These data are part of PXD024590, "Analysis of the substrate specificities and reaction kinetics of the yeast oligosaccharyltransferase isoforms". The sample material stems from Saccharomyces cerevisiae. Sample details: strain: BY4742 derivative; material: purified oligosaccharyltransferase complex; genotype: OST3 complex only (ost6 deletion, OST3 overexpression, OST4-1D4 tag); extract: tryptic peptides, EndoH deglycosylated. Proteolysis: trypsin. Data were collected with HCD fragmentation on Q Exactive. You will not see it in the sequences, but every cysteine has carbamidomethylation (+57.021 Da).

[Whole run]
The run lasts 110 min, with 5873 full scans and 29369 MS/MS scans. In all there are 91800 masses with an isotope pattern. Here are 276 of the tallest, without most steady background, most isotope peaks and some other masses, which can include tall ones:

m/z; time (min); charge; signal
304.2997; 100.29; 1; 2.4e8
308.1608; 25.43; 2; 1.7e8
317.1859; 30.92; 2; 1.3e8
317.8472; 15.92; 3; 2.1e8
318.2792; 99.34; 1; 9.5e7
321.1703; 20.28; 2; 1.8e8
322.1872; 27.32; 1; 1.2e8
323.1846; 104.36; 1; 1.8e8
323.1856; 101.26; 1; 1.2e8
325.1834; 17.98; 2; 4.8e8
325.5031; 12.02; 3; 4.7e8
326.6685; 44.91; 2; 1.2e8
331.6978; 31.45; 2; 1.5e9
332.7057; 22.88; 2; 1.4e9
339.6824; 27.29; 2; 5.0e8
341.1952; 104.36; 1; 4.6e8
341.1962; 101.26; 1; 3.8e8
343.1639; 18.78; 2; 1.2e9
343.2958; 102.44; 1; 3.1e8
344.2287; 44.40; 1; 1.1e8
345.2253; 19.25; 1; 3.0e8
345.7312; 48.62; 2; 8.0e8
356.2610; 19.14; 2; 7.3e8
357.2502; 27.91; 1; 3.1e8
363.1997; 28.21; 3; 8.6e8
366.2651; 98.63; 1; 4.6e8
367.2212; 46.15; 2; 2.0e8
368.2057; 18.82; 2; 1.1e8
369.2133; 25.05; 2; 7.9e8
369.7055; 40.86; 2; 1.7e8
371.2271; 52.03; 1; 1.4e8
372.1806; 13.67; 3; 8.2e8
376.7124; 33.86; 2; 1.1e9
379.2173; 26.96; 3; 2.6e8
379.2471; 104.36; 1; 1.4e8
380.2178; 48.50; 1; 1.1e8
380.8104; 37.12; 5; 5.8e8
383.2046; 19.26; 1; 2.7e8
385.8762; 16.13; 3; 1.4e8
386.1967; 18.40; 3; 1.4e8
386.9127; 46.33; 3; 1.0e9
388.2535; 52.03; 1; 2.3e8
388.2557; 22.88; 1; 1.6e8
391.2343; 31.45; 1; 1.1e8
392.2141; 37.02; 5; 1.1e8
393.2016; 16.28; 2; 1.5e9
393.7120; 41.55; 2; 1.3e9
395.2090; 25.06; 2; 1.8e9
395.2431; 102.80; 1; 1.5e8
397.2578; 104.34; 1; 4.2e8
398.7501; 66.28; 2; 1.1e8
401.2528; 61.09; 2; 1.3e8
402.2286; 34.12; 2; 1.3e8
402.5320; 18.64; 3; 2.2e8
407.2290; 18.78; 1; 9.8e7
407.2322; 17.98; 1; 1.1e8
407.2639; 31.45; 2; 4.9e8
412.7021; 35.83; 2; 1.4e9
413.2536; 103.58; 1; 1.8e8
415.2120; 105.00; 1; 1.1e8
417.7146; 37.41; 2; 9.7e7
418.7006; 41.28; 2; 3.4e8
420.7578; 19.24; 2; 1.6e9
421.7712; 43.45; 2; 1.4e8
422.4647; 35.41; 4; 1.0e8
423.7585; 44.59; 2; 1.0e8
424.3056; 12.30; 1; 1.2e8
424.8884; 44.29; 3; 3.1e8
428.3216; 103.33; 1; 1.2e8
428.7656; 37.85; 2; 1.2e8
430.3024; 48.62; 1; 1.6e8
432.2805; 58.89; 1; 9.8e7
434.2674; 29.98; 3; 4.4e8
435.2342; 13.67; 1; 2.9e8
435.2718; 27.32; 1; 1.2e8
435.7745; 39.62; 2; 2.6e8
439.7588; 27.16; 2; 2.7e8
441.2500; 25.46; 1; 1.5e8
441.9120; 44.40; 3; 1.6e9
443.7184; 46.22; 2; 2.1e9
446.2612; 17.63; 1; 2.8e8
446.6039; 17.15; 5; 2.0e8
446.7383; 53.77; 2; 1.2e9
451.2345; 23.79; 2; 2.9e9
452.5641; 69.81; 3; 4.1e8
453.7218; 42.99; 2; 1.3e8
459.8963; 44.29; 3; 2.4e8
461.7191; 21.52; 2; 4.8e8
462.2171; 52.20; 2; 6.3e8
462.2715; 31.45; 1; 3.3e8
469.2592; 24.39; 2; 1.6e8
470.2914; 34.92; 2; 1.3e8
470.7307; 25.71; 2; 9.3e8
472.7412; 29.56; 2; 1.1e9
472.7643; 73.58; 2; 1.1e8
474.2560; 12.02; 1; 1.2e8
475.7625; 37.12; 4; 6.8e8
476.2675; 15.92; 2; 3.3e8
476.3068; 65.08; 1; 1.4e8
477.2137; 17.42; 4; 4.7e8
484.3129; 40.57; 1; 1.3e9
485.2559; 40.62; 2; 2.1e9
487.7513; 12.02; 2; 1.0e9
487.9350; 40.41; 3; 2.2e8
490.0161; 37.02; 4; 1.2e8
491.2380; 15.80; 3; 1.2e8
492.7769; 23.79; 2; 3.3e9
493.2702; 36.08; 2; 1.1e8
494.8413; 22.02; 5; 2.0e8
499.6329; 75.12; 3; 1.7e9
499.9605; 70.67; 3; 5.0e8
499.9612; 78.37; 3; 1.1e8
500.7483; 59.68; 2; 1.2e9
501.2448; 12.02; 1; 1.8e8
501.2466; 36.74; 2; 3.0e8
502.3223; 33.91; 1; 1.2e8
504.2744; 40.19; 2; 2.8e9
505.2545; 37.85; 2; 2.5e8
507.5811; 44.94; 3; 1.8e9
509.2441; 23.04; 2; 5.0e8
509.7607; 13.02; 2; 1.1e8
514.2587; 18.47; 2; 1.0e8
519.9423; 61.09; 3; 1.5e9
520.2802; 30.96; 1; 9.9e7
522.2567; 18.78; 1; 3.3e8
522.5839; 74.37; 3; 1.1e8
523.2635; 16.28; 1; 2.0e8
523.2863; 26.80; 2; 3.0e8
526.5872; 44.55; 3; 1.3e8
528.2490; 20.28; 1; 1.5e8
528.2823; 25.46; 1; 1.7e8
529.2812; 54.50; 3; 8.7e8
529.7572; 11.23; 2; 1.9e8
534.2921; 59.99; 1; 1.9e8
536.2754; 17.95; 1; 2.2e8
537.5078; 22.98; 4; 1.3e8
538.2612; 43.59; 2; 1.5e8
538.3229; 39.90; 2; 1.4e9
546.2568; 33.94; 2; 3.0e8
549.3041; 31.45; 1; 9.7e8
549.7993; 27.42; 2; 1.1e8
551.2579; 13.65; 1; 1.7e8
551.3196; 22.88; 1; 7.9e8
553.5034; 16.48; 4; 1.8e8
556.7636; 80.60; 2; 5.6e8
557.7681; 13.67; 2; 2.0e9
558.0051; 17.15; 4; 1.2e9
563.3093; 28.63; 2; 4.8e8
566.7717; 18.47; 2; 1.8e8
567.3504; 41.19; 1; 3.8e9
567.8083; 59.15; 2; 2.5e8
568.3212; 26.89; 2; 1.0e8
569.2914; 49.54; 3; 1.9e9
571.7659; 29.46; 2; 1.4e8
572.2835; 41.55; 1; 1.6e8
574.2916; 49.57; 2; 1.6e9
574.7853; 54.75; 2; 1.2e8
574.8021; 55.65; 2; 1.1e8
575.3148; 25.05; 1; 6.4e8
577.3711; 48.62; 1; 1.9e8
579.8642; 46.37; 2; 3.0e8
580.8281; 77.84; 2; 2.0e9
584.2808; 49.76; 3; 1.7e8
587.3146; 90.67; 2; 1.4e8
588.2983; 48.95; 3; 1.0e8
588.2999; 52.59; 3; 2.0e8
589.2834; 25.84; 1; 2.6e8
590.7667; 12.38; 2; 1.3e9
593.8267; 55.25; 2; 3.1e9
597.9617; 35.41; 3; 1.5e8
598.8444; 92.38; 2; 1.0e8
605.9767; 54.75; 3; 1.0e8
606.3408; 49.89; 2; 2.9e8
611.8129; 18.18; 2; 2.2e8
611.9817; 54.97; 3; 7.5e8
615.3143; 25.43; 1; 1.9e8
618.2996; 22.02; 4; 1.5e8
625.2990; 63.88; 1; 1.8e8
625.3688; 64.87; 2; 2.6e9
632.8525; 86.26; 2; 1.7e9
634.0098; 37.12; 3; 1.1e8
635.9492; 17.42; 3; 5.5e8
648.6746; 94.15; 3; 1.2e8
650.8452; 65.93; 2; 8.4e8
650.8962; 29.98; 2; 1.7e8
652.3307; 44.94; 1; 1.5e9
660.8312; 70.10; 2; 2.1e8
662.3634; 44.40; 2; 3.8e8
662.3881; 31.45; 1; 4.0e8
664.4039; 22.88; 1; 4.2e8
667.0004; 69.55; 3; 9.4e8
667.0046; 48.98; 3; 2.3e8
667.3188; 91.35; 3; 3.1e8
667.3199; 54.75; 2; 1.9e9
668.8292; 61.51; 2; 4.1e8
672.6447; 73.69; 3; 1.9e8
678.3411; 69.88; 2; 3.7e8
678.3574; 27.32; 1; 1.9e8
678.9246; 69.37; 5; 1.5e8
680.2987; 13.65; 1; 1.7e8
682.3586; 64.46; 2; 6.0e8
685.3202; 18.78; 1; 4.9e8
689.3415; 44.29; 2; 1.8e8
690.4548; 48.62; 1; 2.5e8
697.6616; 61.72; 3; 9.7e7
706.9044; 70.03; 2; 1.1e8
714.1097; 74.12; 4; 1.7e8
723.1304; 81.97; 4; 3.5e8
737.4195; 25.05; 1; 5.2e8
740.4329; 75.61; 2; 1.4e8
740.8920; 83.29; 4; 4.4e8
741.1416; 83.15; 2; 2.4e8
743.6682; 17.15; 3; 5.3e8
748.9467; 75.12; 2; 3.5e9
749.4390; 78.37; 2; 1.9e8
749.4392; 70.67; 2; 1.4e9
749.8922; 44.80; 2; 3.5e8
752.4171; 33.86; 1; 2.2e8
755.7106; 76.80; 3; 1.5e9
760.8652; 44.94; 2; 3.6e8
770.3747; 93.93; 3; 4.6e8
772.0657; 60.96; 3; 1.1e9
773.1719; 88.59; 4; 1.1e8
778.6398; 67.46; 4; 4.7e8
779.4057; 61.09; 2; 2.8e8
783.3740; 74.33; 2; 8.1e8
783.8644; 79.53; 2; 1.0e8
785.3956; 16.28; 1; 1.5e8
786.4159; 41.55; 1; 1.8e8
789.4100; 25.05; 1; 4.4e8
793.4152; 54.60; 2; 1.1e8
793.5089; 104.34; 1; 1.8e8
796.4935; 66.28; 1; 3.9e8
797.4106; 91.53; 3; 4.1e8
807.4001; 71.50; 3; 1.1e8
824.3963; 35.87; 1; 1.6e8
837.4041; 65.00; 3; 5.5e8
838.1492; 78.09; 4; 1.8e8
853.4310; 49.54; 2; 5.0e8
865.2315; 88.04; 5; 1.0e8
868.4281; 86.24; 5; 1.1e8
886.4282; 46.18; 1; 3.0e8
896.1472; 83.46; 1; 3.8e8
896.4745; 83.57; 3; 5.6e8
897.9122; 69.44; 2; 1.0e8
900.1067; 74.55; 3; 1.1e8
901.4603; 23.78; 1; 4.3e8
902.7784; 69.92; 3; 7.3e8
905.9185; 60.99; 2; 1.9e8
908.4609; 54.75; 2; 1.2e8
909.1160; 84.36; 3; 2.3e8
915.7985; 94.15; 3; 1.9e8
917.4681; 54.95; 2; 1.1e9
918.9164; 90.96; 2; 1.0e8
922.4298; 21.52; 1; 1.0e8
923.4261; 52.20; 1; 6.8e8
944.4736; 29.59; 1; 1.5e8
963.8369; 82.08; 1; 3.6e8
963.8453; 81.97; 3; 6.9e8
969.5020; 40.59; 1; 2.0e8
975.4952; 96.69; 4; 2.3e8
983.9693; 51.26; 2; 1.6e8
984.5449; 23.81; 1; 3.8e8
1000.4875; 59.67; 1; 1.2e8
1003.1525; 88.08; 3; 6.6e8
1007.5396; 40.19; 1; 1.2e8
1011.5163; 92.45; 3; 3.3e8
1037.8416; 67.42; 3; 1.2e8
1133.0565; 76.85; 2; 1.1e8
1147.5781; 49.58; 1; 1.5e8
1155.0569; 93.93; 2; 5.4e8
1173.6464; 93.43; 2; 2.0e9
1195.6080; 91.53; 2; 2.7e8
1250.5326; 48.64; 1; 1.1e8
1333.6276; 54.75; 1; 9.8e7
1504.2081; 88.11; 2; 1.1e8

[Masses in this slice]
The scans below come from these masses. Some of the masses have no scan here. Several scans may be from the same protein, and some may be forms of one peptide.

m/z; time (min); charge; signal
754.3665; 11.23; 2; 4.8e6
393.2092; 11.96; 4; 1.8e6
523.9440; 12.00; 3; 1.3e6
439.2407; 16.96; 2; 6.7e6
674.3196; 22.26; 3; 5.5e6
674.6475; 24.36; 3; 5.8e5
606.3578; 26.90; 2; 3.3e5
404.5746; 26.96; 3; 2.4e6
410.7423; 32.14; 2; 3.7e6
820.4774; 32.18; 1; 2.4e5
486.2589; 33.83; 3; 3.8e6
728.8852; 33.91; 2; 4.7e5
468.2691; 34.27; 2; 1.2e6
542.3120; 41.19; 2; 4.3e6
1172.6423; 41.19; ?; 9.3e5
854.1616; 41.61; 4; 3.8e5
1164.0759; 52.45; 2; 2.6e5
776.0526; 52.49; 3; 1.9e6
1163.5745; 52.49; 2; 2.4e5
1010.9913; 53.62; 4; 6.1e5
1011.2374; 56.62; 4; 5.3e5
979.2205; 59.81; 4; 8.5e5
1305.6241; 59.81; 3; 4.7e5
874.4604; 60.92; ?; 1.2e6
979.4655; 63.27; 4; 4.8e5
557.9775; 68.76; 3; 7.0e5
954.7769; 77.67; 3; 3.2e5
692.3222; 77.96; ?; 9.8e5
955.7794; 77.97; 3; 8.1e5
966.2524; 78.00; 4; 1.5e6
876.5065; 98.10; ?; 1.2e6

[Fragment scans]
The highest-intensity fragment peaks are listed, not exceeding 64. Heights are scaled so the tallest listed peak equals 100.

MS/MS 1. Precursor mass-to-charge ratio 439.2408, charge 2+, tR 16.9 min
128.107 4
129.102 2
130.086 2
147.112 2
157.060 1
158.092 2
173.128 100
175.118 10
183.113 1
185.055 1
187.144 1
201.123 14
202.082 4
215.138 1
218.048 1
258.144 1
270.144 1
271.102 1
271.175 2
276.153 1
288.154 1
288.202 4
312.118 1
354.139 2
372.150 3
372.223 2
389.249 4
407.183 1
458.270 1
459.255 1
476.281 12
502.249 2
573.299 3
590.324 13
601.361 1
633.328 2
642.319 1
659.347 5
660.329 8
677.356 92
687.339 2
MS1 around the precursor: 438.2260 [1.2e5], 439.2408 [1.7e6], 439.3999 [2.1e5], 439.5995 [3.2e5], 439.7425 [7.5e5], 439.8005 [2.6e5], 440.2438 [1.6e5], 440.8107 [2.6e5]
Plausible peptides: {"SLSNSTLR": "99%"}
Source protein: Vacuolar segregation protein 7 (VAC7, P53950)
Interpreted peaks: 158.092 = y1-NH3; 173.128 = a2; 175.118 = y1; 183.113 = b2-H2O; 187.144 = TL-CO internal; 201.123 = b2; 202.082 = SN internal; 215.138 = TL internal; 270.144 = b3-H2O; 271.175 = y2-NH3; 288.154 = b3; 288.202 = y2; 372.223 = y3-NH3; 389.249 = y3; 458.270 = y4-H2O; 459.255 = y4-NH3; 476.281 = y4; 573.299 = y5-NH3; 590.324 = y5; 659.347 = y6-H2O; 660.329 = y6-NH3; 677.356 = y6

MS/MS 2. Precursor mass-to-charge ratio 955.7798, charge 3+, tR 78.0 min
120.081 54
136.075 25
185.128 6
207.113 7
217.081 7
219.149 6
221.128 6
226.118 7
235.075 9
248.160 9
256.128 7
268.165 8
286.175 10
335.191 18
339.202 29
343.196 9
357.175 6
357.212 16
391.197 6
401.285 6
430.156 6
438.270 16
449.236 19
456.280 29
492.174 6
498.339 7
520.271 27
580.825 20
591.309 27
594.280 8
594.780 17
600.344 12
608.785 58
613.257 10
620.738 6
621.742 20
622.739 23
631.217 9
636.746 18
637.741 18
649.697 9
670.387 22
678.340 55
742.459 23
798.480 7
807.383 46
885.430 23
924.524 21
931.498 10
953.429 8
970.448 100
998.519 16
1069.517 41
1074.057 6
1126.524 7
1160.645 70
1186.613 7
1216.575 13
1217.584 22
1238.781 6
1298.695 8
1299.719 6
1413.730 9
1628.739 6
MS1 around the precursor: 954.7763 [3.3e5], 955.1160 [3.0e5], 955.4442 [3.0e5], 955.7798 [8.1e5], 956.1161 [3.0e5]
Plausible peptides: {"LATAVGENEISDSEETFVYESAANSTK as its M+3 isotope": "99%"}
Source protein: Vacuolar segregation protein 7 (VAC7, P53950)
Interpreted peaks: 120.081 = Imm-F; 136.075 = Imm-Y; 185.128 = b2; 217.081 = SE internal; 248.160 = y2; 268.165 = b3-H2O; 286.175 = b3; 335.191 = y3; 339.202 = b4-H2O; 343.196 = ATAV internal; 357.175 = NEI internal; 357.212 = b4; 430.156 = GENE internal; 438.270 = b5-H2O; 449.236 = y4; 456.280 = b5; 520.271 = y5; 591.309 = y6; 678.340 = y7; 807.383 = y8; 885.430 = b9; 953.429 = y9-NH3; 970.448 = y9; 998.519 = b10; 1069.517 = y10; 1216.575 = y11; 1217.584 = y11 iso1; 1628.739 = b16-H2O

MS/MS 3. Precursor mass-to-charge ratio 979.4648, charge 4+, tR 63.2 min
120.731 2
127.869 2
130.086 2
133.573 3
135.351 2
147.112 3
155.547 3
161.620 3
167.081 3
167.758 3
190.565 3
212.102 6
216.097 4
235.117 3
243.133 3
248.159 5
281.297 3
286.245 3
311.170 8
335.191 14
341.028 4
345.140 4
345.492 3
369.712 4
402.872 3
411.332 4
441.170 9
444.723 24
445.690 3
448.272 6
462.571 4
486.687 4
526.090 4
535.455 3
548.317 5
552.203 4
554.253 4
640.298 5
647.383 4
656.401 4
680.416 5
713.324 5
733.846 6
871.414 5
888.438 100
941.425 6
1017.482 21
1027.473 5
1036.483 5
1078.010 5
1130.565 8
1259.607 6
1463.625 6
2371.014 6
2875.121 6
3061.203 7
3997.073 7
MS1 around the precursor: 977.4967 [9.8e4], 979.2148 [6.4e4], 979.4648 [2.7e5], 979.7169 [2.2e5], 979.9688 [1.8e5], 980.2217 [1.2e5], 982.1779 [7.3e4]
Plausible peptides: {"VSPHLLSSTSSNGNTISCPNVATN[+0.9840]SQELEPNNDISTK as its M+1 isotope": "50%", "VSPHLLSSTSSNGNTISCPN[+0.9840]VATNSQELEPNNDISTK as its M+1 isotope": "20%", "VSPHLLSSTSSNGNTISCPNVATNSQ[+0.9840]ELEPNNDISTK as its M+1 isotope": "10%", "VSPHLLSSTSSN[+0.9840]GNTISCPNVATNSQELEPNNDISTK as its M+1 isotope": "5%"}
Source protein: Vacuolar segregation protein 7 (VAC7, P53950)
Interpreted peaks (best match): 130.086 = y1-NH3; 147.112 = y1; 212.102 = PN internal; 216.097 = NT internal; 235.117 = PH internal; 243.133 = EL internal; 248.159 = y2; 311.170 = PNV internal; 335.191 = y3; 345.140 = SQE internal; 441.170 = PNND internal; 444.723 = y8^2+; 448.272 = y4; 548.317 = PHLLS internal; 554.253 = PNNDI internal; 647.383 = b6; 871.414 = y8-NH3; 888.438 = y8; 1017.482 = y9; 1027.473 = b20^2+; 1036.483 = y19^2+; 1130.565 = y10; 1259.607 = y11

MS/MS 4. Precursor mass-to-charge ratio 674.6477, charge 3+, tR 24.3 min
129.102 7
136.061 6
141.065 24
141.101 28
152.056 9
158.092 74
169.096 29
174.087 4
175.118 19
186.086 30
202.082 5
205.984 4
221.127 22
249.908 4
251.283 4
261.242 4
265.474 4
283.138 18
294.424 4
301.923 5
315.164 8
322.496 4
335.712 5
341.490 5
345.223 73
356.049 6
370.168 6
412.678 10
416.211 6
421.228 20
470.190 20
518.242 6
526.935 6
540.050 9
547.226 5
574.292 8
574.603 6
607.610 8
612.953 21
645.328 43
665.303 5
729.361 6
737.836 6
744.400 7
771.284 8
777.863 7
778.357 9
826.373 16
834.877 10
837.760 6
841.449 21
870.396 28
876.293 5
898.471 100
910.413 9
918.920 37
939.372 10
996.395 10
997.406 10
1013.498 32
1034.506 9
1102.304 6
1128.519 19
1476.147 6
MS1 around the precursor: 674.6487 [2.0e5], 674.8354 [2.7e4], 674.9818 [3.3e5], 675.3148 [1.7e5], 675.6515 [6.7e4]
Plausible peptides: {"NAPANSTTHDN[+0.9840]GPVANDGLR": "99%"}
Source protein: Vacuolar segregation protein 7 (VAC7, P53950)
Interpreted peaks: 141.101 = AP-CO internal; 158.092 = a2; 169.096 = AP internal; 174.087 = NS-CO internal; 175.118 = y1; 186.086 = b2; 202.082 = NS internal; 283.138 = b3; 345.223 = y3; 370.168 = PANS internal; 421.228 = y8^2+; 574.292 = y5; 612.953 = y18^3+; 645.328 = y6; 744.400 = y7; 777.863 = y15^2+; 826.373 = y16-NH3^2+; 834.877 = y16^2+; 841.449 = y8; 870.396 = y17^2+; 898.471 = y9; 910.413 = y18-NH3^2+; 918.920 = y18^2+; 1013.498 = y10; 1128.519 = y11

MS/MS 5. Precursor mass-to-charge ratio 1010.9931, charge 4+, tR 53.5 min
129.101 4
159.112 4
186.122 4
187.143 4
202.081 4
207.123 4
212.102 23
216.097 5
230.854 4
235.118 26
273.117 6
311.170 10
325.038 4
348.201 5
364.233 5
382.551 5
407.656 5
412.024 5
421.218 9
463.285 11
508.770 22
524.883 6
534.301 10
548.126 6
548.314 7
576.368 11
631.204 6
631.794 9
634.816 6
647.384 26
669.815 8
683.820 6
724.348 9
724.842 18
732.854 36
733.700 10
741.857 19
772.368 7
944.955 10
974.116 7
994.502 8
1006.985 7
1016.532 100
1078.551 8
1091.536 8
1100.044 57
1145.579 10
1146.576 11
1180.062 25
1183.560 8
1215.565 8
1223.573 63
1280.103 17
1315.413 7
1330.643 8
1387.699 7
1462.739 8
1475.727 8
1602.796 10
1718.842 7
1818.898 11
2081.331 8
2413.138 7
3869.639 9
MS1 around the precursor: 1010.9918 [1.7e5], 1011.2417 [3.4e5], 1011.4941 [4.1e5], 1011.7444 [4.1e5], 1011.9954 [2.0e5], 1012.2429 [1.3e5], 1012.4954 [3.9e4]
Plausible peptides: {"VSPHLLSSTSSNGNTISCPNVATNSQELEPNNDISTKK": "90%"}
Source protein: Vacuolar segregation protein 7 (VAC7, P53950)
Interpreted peaks: 129.101 = y1-H2O; 159.112 = a2; 202.081 = SN internal; 207.123 = PH-CO internal; 212.102 = PN internal; 216.097 = NT internal; 235.118 = PH internal; 273.117 = GNT internal; 311.170 = PNV internal; 348.201 = PHL internal; 364.233 = HLL internal; 421.218 = b4; 463.285 = y4; 508.770 = y9^2+; 534.301 = b5; 548.314 = PHLLS internal; 576.368 = y5; 647.384 = b6; 732.854 = b15-H2O^2+; 733.700 = y20^3+; 741.857 = b15^2+; 944.955 = y17^2+; 994.502 = y18^2+; 1016.532 = y9; 1078.551 = b11-H2O; 1091.536 = y20-NH3^2+; 1100.044 = y20^2+; 1145.579 = y10; 1146.576 = y10 iso1; 1180.062 = y21^2+; 1223.573 = y22^2+; 1280.103 = y23^2+; 1330.643 = y24^2+; 1387.699 = y12; 1602.796 = y14

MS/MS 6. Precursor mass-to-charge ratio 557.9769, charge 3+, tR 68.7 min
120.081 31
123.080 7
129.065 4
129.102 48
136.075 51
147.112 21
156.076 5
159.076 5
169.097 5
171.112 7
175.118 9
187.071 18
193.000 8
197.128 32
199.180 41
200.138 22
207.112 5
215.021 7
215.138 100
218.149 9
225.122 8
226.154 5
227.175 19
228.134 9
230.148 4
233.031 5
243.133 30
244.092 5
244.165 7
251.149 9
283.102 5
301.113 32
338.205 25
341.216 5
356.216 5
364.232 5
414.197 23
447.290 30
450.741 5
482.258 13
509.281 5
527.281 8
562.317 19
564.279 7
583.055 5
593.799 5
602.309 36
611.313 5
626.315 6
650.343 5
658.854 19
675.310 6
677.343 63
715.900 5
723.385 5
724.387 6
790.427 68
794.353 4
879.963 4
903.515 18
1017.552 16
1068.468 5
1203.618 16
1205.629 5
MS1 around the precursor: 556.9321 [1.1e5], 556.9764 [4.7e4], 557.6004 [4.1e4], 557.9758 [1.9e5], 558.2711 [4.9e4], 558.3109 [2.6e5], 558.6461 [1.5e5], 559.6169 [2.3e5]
Plausible peptides: {"EILLGENLLDDTKAK": "99%"}
Source protein: Vacuolar segregation protein 7 (VAC7, P53950)
Interpreted peaks: 129.102 = y1-H2O; 147.112 = y1; 159.076 = GE-CO internal; 171.112 = LG internal; 187.071 = GE internal; 199.180 = IL-CO internal; 200.138 = y2-H2O; 215.138 = a2; 218.149 = y2; 225.122 = b2-H2O; 227.175 = IL internal; 228.134 = NL internal; 230.148 = TK internal; 243.133 = b2; 244.092 = EN internal; 283.102 = GEN-H2O internal; 301.113 = GEN internal; 338.205 = b3-H2O; 341.216 = NLL internal; 356.216 = b3; 414.197 = LGEN internal; 447.290 = y4; 509.281 = y9^2+; 562.317 = y5; 593.799 = y11-NH3^2+; 602.309 = y11^2+; 650.343 = y12-NH3^2+; 658.854 = y12^2+; 677.343 = y6; 790.427 = y7; 903.515 = y8; 1017.552 = y9; 1203.618 = y11

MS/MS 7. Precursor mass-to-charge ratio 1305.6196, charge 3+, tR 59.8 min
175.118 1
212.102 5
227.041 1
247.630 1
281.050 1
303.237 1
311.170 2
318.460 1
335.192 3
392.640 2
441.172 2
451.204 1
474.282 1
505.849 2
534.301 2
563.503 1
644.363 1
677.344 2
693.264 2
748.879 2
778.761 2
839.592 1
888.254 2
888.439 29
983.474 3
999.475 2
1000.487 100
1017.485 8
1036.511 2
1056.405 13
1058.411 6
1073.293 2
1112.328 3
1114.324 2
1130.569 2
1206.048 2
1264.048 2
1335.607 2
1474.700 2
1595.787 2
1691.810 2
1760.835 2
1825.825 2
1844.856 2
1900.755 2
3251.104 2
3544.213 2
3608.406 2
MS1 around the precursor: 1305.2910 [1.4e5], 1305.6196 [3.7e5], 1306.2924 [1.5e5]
Plausible peptides: {"VSPHLLSSTSSN[+0.9840]GNTISCPNVATNSQELEPNNDISTK as its M+1 isotope": "30%", "VSPHLLSSTSSNGNTISCPN[+0.9840]VATNSQELEPNNDISTK as its M+1 isotope": "15%", "VSPHLLSSTSSNGN[+0.9840]TISCPNVATNSQELEPNNDISTK as its M+1 isotope": "5%"}
Source protein: Vacuolar segregation protein 7 (VAC7, P53950), if the peptide is right
Interpreted peaks (best match): 311.170 = PNV internal; 335.192 = y3; 441.172 = PNND internal; 534.301 = b5; 677.344 = y6; 888.439 = y8; 999.475 = y9-H2O; 1000.487 = y9-H2O iso1; 1017.485 = y9; 1130.569 = y10; 1474.700 = y13; 1760.835 = y16; 1825.825 = b18-H2O

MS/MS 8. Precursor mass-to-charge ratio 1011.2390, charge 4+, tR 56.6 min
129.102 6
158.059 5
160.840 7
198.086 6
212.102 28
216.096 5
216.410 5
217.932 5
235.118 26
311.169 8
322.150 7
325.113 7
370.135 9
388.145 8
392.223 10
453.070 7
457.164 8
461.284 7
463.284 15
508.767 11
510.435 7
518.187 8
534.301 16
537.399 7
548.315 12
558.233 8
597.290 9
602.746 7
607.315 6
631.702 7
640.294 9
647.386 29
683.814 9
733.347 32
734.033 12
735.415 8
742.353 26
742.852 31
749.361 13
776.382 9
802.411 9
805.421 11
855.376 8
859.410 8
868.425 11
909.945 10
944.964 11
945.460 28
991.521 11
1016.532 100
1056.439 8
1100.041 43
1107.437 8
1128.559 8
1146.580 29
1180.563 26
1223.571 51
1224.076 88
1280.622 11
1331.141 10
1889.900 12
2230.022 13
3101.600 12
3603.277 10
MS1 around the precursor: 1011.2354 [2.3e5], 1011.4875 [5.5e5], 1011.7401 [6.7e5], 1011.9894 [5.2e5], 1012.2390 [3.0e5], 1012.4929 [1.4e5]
Plausible peptides: {"VSPHLLSSTSSNGNTISCPNVATN[+0.9840]SQELEPNNDISTKK": "35%", "VSPHLLSSTSSNGNTISCPNVATNSQ[+0.9840]ELEPNNDISTKK": "15%"}
Localization is not certain.
Source protein: Vacuolar segregation protein 7 (VAC7, P53950), if the peptide is right
Interpreted peaks (best match): 129.102 = y1-H2O; 198.086 = NT-H2O internal; 212.102 = PN internal; 216.096 = NT internal; 235.118 = PH internal; 311.169 = PNV internal; 322.150 = SPH internal; 461.284 = PHLL internal; 463.284 = y4; 508.767 = y9^2+; 534.301 = b5; 597.290 = b12-NH3^2+; 647.386 = b6; 733.347 = b15-NH3^2+; 734.033 = y20^3+; 859.410 = y15^2+; 909.945 = y16^2+; 945.460 = y17^2+; 991.521 = b10-H2O; 1016.532 = y9; 1128.559 = y10-NH3; 1180.563 = y21^2+; 1224.076 = y22^2+; 1280.622 = y23^2+; 1331.141 = y24^2+; 1889.900 = y17

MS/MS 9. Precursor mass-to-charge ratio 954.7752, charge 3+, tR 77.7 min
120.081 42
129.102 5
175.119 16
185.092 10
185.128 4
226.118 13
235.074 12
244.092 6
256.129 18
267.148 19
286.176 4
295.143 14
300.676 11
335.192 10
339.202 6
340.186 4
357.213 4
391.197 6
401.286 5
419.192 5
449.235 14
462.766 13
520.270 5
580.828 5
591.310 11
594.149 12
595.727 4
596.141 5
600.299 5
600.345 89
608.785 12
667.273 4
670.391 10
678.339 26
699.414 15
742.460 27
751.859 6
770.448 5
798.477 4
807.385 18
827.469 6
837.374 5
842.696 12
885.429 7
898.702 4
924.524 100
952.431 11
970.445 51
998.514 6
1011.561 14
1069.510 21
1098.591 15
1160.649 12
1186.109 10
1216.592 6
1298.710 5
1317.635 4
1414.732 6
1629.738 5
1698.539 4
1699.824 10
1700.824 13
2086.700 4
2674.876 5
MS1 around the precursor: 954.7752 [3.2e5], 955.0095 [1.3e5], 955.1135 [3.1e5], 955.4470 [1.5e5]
Plausible peptides: {"LATAVGENEISDSEETFVYESAANSTK": "99%"}
Source protein: Vacuolar segregation protein 7 (VAC7, P53950)
Interpreted peaks: 120.081 = Imm-F; 129.102 = y1-H2O; 185.128 = b2; 286.176 = b3; 335.192 = y3; 339.202 = b4-H2O; 357.213 = b4; 449.235 = y4; 520.270 = y5; 591.310 = y6; 678.339 = y7; 807.385 = y8; 885.429 = b9; 952.431 = y9-H2O; 970.445 = y9; 998.514 = b10; 1069.510 = y10; 1216.592 = y11; 1317.635 = y12

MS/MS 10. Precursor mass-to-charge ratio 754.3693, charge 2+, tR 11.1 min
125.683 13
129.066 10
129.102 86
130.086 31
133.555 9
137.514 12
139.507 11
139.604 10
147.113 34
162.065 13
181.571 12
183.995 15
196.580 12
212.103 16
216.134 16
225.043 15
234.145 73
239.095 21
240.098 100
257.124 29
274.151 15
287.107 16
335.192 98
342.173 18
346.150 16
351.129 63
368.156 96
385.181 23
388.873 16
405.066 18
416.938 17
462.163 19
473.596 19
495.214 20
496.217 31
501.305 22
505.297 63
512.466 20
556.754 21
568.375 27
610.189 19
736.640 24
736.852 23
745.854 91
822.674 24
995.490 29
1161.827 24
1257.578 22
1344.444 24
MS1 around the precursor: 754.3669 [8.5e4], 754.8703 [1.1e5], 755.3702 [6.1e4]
Plausible peptides: {"[-17.0265]-QQQQQQNHGITSK": "99%"}
Source protein: Vacuolar segregation protein 7 (VAC7, P53950)
Interpreted peaks: 129.102 = y1-H2O; 130.086 = y1-NH3; 147.113 = y1; 212.103 = a2; 216.134 = y2-H2O; 234.145 = y2; 240.098 = b2; 257.124 = QQ internal; 335.192 = y3; 351.129 = b3-NH3; 368.156 = b3; 385.181 = QQQ internal; 496.217 = b4; 505.297 = y5; 745.854 = parent-NH3^2+; 995.490 = y9-NH3

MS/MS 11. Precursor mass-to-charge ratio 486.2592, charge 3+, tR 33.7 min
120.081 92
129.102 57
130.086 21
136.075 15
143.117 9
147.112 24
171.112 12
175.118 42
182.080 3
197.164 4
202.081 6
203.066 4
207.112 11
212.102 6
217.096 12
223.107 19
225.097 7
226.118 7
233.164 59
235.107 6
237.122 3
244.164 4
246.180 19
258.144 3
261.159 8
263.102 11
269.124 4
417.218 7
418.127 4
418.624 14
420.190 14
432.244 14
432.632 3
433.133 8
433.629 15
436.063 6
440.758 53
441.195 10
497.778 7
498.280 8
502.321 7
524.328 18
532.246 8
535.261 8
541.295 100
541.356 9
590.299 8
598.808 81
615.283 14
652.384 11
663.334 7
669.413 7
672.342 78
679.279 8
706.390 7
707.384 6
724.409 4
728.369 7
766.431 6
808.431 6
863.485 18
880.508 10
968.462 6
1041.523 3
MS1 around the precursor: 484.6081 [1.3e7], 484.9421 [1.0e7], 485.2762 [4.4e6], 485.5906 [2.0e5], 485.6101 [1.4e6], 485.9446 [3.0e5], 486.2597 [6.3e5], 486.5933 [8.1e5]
Plausible peptides: {"IFDSNPNGAPLRR": "99%"}
Source protein: Vacuolar segregation protein 7 (VAC7, P53950)
Interpreted peaks: 120.081 = Imm-F; 175.118 = y1; 202.081 = SN internal; 203.066 = DS internal; 212.102 = NP internal; 226.118 = GAP internal; 233.164 = a2; 235.107 = FD-CO internal; 261.159 = b2; 263.102 = FD internal; 269.124 = PNG internal; 432.244 = y8-NH3^2+; 440.758 = y8^2+; 497.778 = y9^2+; 498.280 = y9^2+ iso1; 524.328 = y4-NH3; 541.295 = y10^2+; 541.356 = y4; 590.299 = y11-NH3^2+; 598.808 = y11^2+; 652.384 = y6-NH3; 663.334 = y12-H2O^2+; 669.413 = y6; 672.342 = y12^2+; 766.431 = y7-NH3; 863.485 = y8-NH3; 880.508 = y8

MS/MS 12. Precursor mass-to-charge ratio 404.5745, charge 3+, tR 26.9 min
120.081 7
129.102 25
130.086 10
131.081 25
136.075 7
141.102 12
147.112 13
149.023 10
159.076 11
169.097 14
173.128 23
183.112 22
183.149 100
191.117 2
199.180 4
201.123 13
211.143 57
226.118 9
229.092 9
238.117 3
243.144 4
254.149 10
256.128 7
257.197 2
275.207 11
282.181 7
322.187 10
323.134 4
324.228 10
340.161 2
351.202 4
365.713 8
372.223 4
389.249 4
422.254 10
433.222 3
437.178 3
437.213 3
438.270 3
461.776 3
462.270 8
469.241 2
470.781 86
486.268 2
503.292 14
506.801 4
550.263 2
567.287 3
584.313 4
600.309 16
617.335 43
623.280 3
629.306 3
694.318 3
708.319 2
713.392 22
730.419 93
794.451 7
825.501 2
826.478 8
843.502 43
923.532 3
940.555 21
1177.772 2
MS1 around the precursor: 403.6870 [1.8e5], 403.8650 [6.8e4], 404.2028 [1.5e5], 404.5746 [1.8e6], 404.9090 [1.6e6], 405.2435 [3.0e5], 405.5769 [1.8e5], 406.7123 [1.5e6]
Plausible peptides: {"ISAPLLNNNKK": "99%"}
Source protein: Vacuolar segregation protein 7 (VAC7, P53950)
Interpreted peaks: 129.102 = y1-H2O; 130.086 = y1-NH3; 131.081 = SA-CO internal; 141.102 = AP-CO internal; 147.112 = y1; 159.076 = SA internal; 169.097 = AP internal; 173.128 = a2; 183.112 = b2-H2O; 183.149 = PL-CO internal; 201.123 = b2; 211.143 = PL internal; 229.092 = NN internal; 238.117 = SAP-H2O internal; 243.144 = NK internal; 254.149 = b3-H2O; 256.128 = SAP internal; 257.197 = y2-H2O; 275.207 = y2; 282.181 = APL internal; 324.228 = PLL internal; 351.202 = b4-H2O; 365.713 = y6^2+; 372.223 = y3-NH3; 389.249 = y3; 422.254 = y7^2+; 438.270 = PLLN internal; 462.270 = y8-NH3^2+; 470.781 = y8^2+; 486.268 = y4-NH3; 503.292 = y4; 600.309 = y5-NH3; 617.335 = y5; 713.392 = y6-NH3; 730.419 = y6; 826.478 = y7-NH3; 843.502 = y7; 923.532 = y8-NH3; 940.555 = y8

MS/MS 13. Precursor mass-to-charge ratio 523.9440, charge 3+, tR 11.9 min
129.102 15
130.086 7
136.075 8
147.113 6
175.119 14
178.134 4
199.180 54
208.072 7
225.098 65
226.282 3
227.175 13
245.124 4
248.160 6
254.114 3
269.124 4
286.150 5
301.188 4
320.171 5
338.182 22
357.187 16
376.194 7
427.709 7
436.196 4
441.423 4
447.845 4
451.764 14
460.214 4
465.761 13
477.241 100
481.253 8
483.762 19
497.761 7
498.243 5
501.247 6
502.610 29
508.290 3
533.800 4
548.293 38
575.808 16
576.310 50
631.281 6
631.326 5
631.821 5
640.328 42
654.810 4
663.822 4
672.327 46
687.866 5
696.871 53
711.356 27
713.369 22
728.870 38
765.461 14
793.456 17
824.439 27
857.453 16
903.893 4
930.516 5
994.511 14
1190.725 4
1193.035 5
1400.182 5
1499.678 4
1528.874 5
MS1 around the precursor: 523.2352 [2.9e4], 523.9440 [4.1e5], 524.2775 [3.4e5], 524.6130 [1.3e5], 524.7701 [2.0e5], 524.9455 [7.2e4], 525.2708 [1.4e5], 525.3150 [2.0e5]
Plausible peptides: {"IIERPTM[+15.9949]HVTNSR": "99%"}
Source protein: Vacuolar segregation protein 7 (VAC7, P53950)
Interpreted peaks: 175.119 = y1; 199.180 = a2; 227.175 = b2; 245.124 = y2-NH3; 286.150 = ER internal; 320.171 = HVT-H2O internal; 338.182 = HVT internal; 357.187 = y6^2+; 376.194 = y3; 460.214 = y4-NH3; 477.241 = y4; 497.761 = b8^2+; 502.610 = parent-CH4SO^3+; 576.310 = y5; 640.328 = y11-CH4SO^2+; 672.327 = y11^2+; 696.871 = y12-CH4SO^2+; 713.369 = y6; 728.870 = y12^2+; 793.456 = b7-CH4SO; 857.453 = b7; 930.516 = b8-CH4SO; 994.511 = b8

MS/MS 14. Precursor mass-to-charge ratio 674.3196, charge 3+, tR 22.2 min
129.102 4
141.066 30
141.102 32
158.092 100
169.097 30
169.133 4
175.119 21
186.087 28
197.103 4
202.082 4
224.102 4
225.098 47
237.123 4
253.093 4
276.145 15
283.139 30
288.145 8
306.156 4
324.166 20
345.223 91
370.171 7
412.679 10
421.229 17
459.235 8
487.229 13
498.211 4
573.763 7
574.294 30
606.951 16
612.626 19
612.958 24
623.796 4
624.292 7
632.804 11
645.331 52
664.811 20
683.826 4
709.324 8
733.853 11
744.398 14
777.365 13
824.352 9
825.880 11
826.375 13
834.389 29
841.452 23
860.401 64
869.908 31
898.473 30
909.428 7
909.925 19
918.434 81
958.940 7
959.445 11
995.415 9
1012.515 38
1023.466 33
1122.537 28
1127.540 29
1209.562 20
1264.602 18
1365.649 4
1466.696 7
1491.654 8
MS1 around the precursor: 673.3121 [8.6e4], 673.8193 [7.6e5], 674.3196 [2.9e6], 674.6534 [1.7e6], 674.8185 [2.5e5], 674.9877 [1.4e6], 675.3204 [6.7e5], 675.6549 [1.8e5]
Against scan 4, this peptide measures about 0.98 Da lighter. Shared peaks include scan 4's y1, y3, y5, y6, y7, y8, y8^2+ and y9. Shifted by that mass, divided by the ion's charge: that scan's y10 to 1012.515, y11 to 1127.540, y15^2+ to 777.365, y16^2+ to 834.389, y17^2+ to 869.908.
Plausible peptides: {"NAPANSTTHDNGPVANDGLR": "99%"}
Source protein: Vacuolar segregation protein 7 (VAC7, P53950)
Interpreted peaks: 141.102 = AP-CO internal; 158.092 = a2; 169.097 = AP internal; 175.119 = y1; 186.087 = b2; 202.082 = NS internal; 225.098 = HD-CO internal; 253.093 = HD internal; 283.139 = b3; 345.223 = y3; 370.171 = PANS internal; 421.229 = y8^2+; 574.294 = y5; 612.626 = y18^3+; 612.958 = y18^3+ iso1; 623.796 = y12-H2O^2+; 624.292 = y12-NH3^2+; 632.804 = y12^2+; 645.331 = y6; 733.853 = y14^2+; 744.398 = y7; 777.365 = y15^2+; 825.880 = y16-NH3^2+; 826.375 = y16-NH3^2+ iso1; 834.389 = y16^2+; 841.452 = y8; 869.908 = y17^2+; 898.473 = y9; 909.428 = y18-H2O^2+; 909.925 = y18-NH3^2+; 918.434 = y18^2+; 1012.515 = y10; 1127.540 = y11; 1264.602 = y12; 1365.649 = y13; 1466.696 = y14

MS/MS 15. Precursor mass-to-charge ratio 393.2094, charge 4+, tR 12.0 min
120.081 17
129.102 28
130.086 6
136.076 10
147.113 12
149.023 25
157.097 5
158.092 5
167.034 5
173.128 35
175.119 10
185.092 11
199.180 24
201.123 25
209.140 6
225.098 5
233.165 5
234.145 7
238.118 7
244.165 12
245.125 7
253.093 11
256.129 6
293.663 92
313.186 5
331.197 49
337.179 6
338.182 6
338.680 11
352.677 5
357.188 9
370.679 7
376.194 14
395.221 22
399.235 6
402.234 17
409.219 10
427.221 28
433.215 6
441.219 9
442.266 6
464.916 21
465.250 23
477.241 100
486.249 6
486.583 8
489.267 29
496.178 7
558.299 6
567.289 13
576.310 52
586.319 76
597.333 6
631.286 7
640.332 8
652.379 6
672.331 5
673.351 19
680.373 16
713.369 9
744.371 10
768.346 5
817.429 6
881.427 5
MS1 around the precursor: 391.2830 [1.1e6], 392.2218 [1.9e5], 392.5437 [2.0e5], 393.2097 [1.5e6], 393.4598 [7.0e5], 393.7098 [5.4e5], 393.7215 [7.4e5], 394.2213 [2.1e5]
The same neutral mass as scan 13, in a different charge state and at about the same time. Shared peaks include that scan's y1, y3, y4, y5, y6, y6^2+ and y11^2+.
Plausible peptides: {"IIERPTM[+15.9949]HVTNSR": "99%"}
Source protein: Vacuolar segregation protein 7 (VAC7, P53950)
Interpreted peaks: 158.092 = y1-NH3; 175.119 = y1; 199.180 = a2; 245.125 = y2-NH3; 338.182 = HVT internal; 357.188 = y6^2+; 376.194 = y3; 399.235 = IER internal; 477.241 = y4; 486.249 = y12^3+; 486.583 = y12^3+ iso1; 558.299 = y5-H2O; 576.310 = y5; 672.331 = y11^2+; 713.369 = y6
Likely interfering peptide: ISPSAPSK (2+, m/z 393.72): 147.113 = y1; 201.123 = b2; 234.145 = y2; 331.197 = y3; 402.234 = y4; 489.267 = y5; 586.319 = y6; 640.332 = b7; 673.351 = y7

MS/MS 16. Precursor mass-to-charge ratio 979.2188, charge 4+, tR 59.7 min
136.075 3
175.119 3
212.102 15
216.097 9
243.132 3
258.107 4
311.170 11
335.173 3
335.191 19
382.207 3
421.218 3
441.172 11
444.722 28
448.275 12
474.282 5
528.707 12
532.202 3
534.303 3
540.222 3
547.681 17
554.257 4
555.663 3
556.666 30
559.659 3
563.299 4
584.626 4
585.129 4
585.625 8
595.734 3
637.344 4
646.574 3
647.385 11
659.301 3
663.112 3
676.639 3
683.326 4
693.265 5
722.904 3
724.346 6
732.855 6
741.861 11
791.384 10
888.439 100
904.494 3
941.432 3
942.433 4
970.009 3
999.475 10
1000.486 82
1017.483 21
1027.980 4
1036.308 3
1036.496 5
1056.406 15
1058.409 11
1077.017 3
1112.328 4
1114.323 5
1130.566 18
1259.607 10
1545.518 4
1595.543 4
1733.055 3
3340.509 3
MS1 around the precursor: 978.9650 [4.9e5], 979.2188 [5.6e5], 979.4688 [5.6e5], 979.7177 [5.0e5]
Plausible peptides: {"VSPHLLSSTSSNGNTISCPNVATNSQELEPNNDISTK as its M+1 isotope": "40%", "VSPHLLSSTSSNGNTISCPNVATN[+0.9840]SQELEPNNDISTK": "30%", "VSPHLLSSTSSNGNTISCPN[+0.9840]VATNSQELEPNNDISTK": "15%", "VSPHLLSSTSSNGNTISCPNVATNSQ[+0.9840]ELEPNNDISTK": "5%"}
A deamidated peptide is hard to tell from a heavier isotope of the unmodified one.
Source protein: Vacuolar segregation protein 7 (VAC7, P53950)
Interpreted peaks (best match): 212.102 = PN internal; 216.097 = NT internal; 243.132 = EL internal; 258.107 = QE internal; 311.170 = PNV internal; 335.191 = y3; 382.207 = PNVA internal; 421.218 = b4; 441.172 = PNND internal; 444.722 = y8^2+; 448.275 = y4; 534.303 = b5; 554.257 = PNNDI internal; 563.299 = y5; 647.385 = b6; 732.855 = b15-H2O^2+; 741.861 = b15^2+; 791.384 = y7; 888.439 = y8; 904.494 = b9-H2O; 999.475 = y9-H2O; 1000.486 = y9-H2O iso1; 1017.483 = y9; 1077.017 = b21^2+; 1130.566 = y10; 1259.607 = y11

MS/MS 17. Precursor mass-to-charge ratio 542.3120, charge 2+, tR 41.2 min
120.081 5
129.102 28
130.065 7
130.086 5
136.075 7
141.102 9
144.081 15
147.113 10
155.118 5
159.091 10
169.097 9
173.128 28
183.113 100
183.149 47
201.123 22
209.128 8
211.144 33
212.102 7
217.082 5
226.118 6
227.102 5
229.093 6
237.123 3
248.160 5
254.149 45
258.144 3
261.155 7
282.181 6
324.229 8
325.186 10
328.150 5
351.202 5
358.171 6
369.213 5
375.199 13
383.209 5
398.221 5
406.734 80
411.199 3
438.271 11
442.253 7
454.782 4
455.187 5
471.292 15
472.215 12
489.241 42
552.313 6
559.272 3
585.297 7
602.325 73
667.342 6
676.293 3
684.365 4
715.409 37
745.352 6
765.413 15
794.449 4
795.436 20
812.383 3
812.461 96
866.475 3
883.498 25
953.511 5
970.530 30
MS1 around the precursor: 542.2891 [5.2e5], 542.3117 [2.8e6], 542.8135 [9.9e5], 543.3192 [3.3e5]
Relative to scan 12, this peptide measures about 128.09 Da lighter. Recurring here: that scan's b2 and y1. Moved by the same mass: that scan's y3 to 261.155 (y2 here), y4 to 375.199 (y3 here), y5 to 489.241 (y4 here), y6 to 602.325 (y5 here), y7 to 715.409 (y6 here).
Plausible peptides: {"ISAPLLNNNK": "99%"}
Source protein: Vacuolar segregation protein 7 (VAC7, P53950)
Interpreted peaks: 129.102 = y1-H2O; 130.086 = y1-NH3; 141.102 = AP-CO internal; 147.113 = y1; 169.097 = AP internal; 173.128 = a2; 183.113 = b2-H2O; 183.149 = PL-CO internal; 201.123 = b2; 211.144 = PL internal; 229.093 = NN internal; 254.149 = b3-H2O; 261.155 = y2; 282.181 = APL internal; 324.229 = PLL internal; 351.202 = b4-H2O; 358.171 = y3-NH3; 369.213 = b4; 375.199 = y3; 398.221 = y7-NH3^2+; 406.734 = y7^2+; 442.253 = y8^2+; 472.215 = y4-NH3; 489.241 = y4; 552.313 = PLLNN internal; 585.297 = y5-NH3; 602.325 = y5; 715.409 = y6; 795.436 = y7-NH3; 812.461 = y7; 866.475 = y8-NH3; 883.498 = y8; 953.511 = y9-NH3; 970.530 = y9
Likely interfering peptide: KVDESWLPETYKK (3+, m/z 541.62): 438.271 = y3; 559.272 = b5; 745.352 = b6; 765.413 = y6

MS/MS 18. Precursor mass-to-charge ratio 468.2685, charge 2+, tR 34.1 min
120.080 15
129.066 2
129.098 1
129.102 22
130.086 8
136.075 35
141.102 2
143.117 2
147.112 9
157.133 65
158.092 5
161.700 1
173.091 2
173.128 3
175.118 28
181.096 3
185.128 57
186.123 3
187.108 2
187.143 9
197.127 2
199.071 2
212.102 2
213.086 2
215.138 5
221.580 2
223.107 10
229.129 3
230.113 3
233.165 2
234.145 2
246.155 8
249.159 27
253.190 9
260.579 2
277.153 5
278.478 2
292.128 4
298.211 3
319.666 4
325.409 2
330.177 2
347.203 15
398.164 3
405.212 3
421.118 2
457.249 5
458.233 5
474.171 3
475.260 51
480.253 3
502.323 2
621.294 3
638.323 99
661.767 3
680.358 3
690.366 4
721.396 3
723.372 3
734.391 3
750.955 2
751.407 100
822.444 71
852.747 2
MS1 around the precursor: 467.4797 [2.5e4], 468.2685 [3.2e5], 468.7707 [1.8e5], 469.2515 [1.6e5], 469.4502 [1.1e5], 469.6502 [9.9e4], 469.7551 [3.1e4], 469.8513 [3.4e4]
Plausible peptides: {"IALYQTAR": "99%"}
Source protein: Vacuolar segregation protein 7 (VAC7, P53950)
Interpreted peaks: 136.075 = Imm-Y; 157.133 = a2; 158.092 = y1-NH3; 173.091 = TA internal; 175.118 = y1; 185.128 = b2; 212.102 = QT-H2O internal; 229.129 = y2-NH3; 230.113 = QT internal; 246.155 = y2; 249.159 = LY-CO internal; 277.153 = LY internal; 292.128 = YQ internal; 298.211 = b3; 319.666 = y5^2+; 330.177 = y3-NH3; 347.203 = y3; 405.212 = LYQ internal; 457.249 = y4-H2O; 458.233 = y4-NH3; 475.260 = y4; 621.294 = y5-NH3; 638.323 = y5; 751.407 = y6; 822.444 = y7

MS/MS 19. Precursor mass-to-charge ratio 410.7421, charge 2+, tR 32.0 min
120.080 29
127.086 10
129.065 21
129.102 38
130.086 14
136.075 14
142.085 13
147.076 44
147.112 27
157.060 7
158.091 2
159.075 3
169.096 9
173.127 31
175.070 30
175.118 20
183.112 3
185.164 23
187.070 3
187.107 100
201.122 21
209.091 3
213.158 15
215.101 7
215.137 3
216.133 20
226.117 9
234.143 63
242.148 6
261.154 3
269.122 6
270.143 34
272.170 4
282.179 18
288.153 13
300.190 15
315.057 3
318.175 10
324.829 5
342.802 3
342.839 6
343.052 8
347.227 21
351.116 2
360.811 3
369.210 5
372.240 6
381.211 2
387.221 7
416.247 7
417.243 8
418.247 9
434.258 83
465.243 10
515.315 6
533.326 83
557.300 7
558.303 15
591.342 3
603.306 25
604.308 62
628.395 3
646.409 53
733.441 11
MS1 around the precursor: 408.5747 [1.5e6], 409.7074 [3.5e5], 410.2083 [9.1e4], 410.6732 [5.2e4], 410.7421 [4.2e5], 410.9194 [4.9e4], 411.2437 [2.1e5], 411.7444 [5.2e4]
Plausible peptides: {"SSLVSLSK": "99%"}
Source protein: Vacuolar segregation protein 7 (VAC7, P53950)
Interpreted peaks: 129.102 = y1-H2O; 130.086 = y1-NH3; 147.076 = a2; 147.112 = y1; 157.060 = b2-H2O; 169.096 = VS-H2O internal; 173.127 = SL-CO internal; 175.070 = b2; 183.112 = SL-H2O internal; 185.164 = LV-CO internal; 187.107 = VS internal; 201.122 = SL internal; 213.158 = LV internal; 216.133 = y2-H2O; 234.143 = y2; 270.143 = b3-H2O; 282.179 = SLV-H2O internal; 288.153 = b3; 300.190 = SLV internal; 347.227 = y3; 369.210 = b4-H2O; 387.221 = b4; 416.247 = y4-H2O; 434.258 = y4; 515.315 = y5-H2O; 533.326 = y5; 628.395 = y6-H2O; 646.409 = y6; 733.441 = y7

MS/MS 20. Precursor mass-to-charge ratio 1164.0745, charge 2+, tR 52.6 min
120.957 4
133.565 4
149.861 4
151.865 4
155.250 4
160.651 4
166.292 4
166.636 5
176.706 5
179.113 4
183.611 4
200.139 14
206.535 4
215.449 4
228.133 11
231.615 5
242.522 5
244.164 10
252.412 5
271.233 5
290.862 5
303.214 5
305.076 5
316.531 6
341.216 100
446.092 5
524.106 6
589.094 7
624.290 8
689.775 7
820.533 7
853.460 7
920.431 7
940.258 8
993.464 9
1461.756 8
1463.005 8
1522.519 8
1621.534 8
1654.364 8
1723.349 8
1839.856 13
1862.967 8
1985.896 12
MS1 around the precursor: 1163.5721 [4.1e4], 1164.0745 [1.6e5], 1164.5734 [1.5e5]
Plausible peptides: {"NLIFPDSSSQQQQQQQQPPK as its M+1 isotope": "60%"}
Source protein: Vacuolar segregation protein 7 (VAC7, P53950), if the peptide is right
Interpreted peaks: 200.139 = a2; 228.133 = b2; 244.164 = y2; 341.216 = b3; 993.464 = y17^2+; 1839.856 = b16-H2O

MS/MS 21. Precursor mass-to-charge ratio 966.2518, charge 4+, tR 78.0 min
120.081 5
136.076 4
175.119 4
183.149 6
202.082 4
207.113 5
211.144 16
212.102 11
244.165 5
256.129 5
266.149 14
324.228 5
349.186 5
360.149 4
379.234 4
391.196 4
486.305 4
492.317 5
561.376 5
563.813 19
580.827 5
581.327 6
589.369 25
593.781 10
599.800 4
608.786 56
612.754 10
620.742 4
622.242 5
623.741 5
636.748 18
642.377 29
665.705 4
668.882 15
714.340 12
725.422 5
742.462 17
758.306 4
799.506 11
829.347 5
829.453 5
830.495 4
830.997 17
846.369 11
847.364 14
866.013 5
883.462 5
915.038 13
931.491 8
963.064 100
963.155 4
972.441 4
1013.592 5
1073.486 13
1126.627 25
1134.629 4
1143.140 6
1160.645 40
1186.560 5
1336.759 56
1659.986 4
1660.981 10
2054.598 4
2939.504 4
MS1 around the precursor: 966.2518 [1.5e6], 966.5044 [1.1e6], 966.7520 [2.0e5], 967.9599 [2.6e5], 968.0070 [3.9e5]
Plausible peptides: {"ASAFSNNTAPSTSNNIGSNTPPAPLLPLPSLSQQNKPK as its M+1 isotope": "75%", "ASAFSNNTAPSTSNNIGSN[+0.9840]TPPAPLLPLPSLSQQNKPK": "10%"}
A deamidated peptide is hard to tell from a heavier isotope of the unmodified one.
Source protein: Vacuolar segregation protein 7 (VAC7, P53950)
Interpreted peaks (best match): 120.081 = Imm-F; 183.149 = PL-CO internal; 202.082 = SN internal; 211.144 = PL internal; 212.102 = b3-H2O; 244.165 = y2; 256.129 = APS internal; 266.149 = PPA internal; 324.228 = PLL internal; 360.149 = GSNT internal; 379.234 = PAPL internal; 486.305 = y4; 492.317 = PAPLL internal; 563.813 = y10^2+; 589.369 = PPAPLL internal; 642.377 = y18^3+; 668.882 = y12^2+; 725.422 = y13^2+; 829.453 = y7; 830.495 = y15^2+; 830.997 = y15^2+ iso1; 846.369 = b9-H2O; 847.364 = b9-NH3; 866.013 = y16^2+; 963.064 = y18^2+; 1013.592 = y19^2+; 1126.627 = y10; 1336.759 = y12; 1659.986 = y15; 1660.981 = y15 iso1

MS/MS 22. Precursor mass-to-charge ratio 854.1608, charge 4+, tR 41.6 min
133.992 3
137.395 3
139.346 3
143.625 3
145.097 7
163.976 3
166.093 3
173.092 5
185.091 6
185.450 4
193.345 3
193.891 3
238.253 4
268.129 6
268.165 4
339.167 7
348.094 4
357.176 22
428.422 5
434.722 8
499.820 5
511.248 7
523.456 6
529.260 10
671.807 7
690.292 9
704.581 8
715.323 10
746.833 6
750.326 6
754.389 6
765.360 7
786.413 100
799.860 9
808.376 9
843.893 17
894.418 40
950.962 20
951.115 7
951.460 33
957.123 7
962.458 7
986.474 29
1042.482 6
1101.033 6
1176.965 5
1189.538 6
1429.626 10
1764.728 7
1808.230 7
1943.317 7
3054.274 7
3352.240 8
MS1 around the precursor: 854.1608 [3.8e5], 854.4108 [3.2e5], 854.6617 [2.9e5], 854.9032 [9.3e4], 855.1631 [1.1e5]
Plausible peptides: {"TAPSTAPLGSTDNTQALTASVSSSNADNHNNNKK": "90%"}
Source protein: Vacuolar segregation protein 7 (VAC7, P53950)
Interpreted peaks: 145.097 = a2; 173.092 = b2; 185.091 = PS internal; 268.165 = PLG internal; 339.167 = b4-H2O; 357.176 = b4; 434.722 = y7^2+; 511.248 = b6-H2O; 529.260 = b6; 671.807 = y12^2+; 715.323 = y13^2+; 754.389 = y6; 799.860 = y15-NH3^2+; 808.376 = y15^2+; 843.893 = y16^2+; 894.418 = y17^2+; 950.962 = y18^2+; 951.460 = y18^2+ iso1; 962.458 = y28^3+; 986.474 = y19^2+; 1101.033 = y21^2+; 1429.626 = y13

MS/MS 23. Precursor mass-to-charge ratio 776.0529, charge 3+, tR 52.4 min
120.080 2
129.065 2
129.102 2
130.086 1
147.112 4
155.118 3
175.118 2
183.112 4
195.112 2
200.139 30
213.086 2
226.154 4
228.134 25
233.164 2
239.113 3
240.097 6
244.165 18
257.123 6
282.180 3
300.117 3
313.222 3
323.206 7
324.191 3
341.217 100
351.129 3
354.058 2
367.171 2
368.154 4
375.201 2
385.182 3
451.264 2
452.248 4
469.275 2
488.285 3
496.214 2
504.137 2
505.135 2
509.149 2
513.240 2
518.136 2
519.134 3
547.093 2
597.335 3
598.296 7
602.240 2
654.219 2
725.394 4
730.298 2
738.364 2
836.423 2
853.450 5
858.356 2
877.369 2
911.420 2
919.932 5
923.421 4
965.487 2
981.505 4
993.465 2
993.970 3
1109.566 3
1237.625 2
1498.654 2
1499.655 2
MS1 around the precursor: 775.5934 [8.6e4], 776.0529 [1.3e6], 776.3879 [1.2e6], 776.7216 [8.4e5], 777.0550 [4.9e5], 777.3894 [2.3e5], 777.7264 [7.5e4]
Plausible peptides: {"NLIFPDSSSQQQQQQQQPPK": "99%"}
Source protein: Vacuolar segregation protein 7 (VAC7, P53950)
Interpreted peaks: 120.080 = Imm-F; 129.102 = y1-H2O; 130.086 = y1-NH3; 147.112 = y1; 195.112 = PP internal; 200.139 = a2; 213.086 = PD internal; 226.154 = y2-H2O; 228.134 = b2; 244.165 = y2; 257.123 = QQ internal; 300.117 = PDS internal; 313.222 = a3; 323.206 = b3-H2O; 324.191 = b3-NH3; 341.217 = b3; 385.182 = QQQ internal; 451.264 = y4-H2O; 452.248 = y4-NH3; 469.275 = y4; 488.285 = b4; 513.240 = QQQQ internal; 597.335 = y5; 602.240 = PDSSSQ internal; 725.394 = y6; 836.423 = y7-NH3; 853.450 = y7; 911.420 = y16-NH3^2+; 919.932 = y16^2+; 981.505 = y8; 993.465 = y17^2+; 993.970 = y17^2+ iso1; 1109.566 = y9; 1237.625 = y10

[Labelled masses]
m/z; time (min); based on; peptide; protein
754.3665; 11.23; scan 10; [-17.0265]-QQQQQQNHGITSK; VAC7
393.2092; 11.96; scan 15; IIERPTM[+15.9949]HVTNSR; VAC7
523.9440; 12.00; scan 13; IIERPTM[+15.9949]HVTNSR; VAC7
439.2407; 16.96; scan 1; SLSNSTLR; VAC7
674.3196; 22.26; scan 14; NAPANSTTHDNGPVANDGLR; VAC7
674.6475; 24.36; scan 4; NAPANSTTHDN[+0.9840]GPVANDGLR; VAC7
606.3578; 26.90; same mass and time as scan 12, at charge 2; ISAPLLNNNKK; VAC7
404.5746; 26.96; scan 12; ISAPLLNNNKK; VAC7
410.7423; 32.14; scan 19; SSLVSLSK; VAC7
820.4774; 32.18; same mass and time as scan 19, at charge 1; SSLVSLSK; VAC7
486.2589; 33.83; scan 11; IFDSNPNGAPLRR; VAC7
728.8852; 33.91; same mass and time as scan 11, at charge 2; IFDSNPNGAPLRR; VAC7
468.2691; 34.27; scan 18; IALYQTAR; VAC7
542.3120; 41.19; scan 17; ISAPLLNNNK; VAC7
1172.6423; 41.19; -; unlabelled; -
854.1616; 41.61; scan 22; TAPSTAPLGSTDNTQALTASVSSSNADNHNNNKK; VAC7
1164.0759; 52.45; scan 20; NLIFPDSSSQQQQQQQQPPK as its M+1 isotope (uncertain); VAC7, if the peptide is right
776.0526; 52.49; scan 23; NLIFPDSSSQQQQQQQQPPK; VAC7
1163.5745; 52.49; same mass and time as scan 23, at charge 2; NLIFPDSSSQQQQQQQQPPK; VAC7
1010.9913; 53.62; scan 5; VSPHLLSSTSSNGNTISCPNVATNSQELEPNNDISTKK; VAC7
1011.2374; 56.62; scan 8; VSPHLLSSTSSNGNTISCPNVATN[+0.9840]SQELEPNNDISTKK (only a guess); VAC7, if the peptide is right
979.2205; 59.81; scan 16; VSPHLLSSTSSNGNTISCPNVATNSQELEPNNDISTK as its M+1 isotope (uncertain); VAC7
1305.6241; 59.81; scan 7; VSPHLLSSTSSN[+0.9840]GNTISCPNVATNSQELEPNNDISTK as its M+1 isotope (only a guess); VAC7, if the peptide is right
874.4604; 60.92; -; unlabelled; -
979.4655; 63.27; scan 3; VSPHLLSSTSSNGNTISCPNVATN[+0.9840]SQELEPNNDISTK as its M+1 isotope (uncertain); VAC7
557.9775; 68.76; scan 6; EILLGENLLDDTKAK; VAC7
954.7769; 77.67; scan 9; LATAVGENEISDSEETFVYESAANSTK; VAC7
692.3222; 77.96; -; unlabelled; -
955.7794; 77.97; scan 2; LATAVGENEISDSEETFVYESAANSTK as its M+3 isotope; VAC7
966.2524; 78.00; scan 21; ASAFSNNTAPSTSNNIGSNTPPAPLLPLPSLSQQNKPK as its M+1 isotope (uncertain); VAC7
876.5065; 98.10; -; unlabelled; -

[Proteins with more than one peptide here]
- Scans 1, 2, 3, 4, 5, 6, 9, 10, 11, 12, 13, 14, 15, 16, 17, 18, 19, 21, 22 and 23: 16 peptides of Vacuolar segregation protein 7 (VAC7, P53950). These scans cover residues 185-192, 211-296, 339-372, 433-503, 598-651 and 675-687 of its 1165 residues. Scans 7, 8 and 20 may belong here too.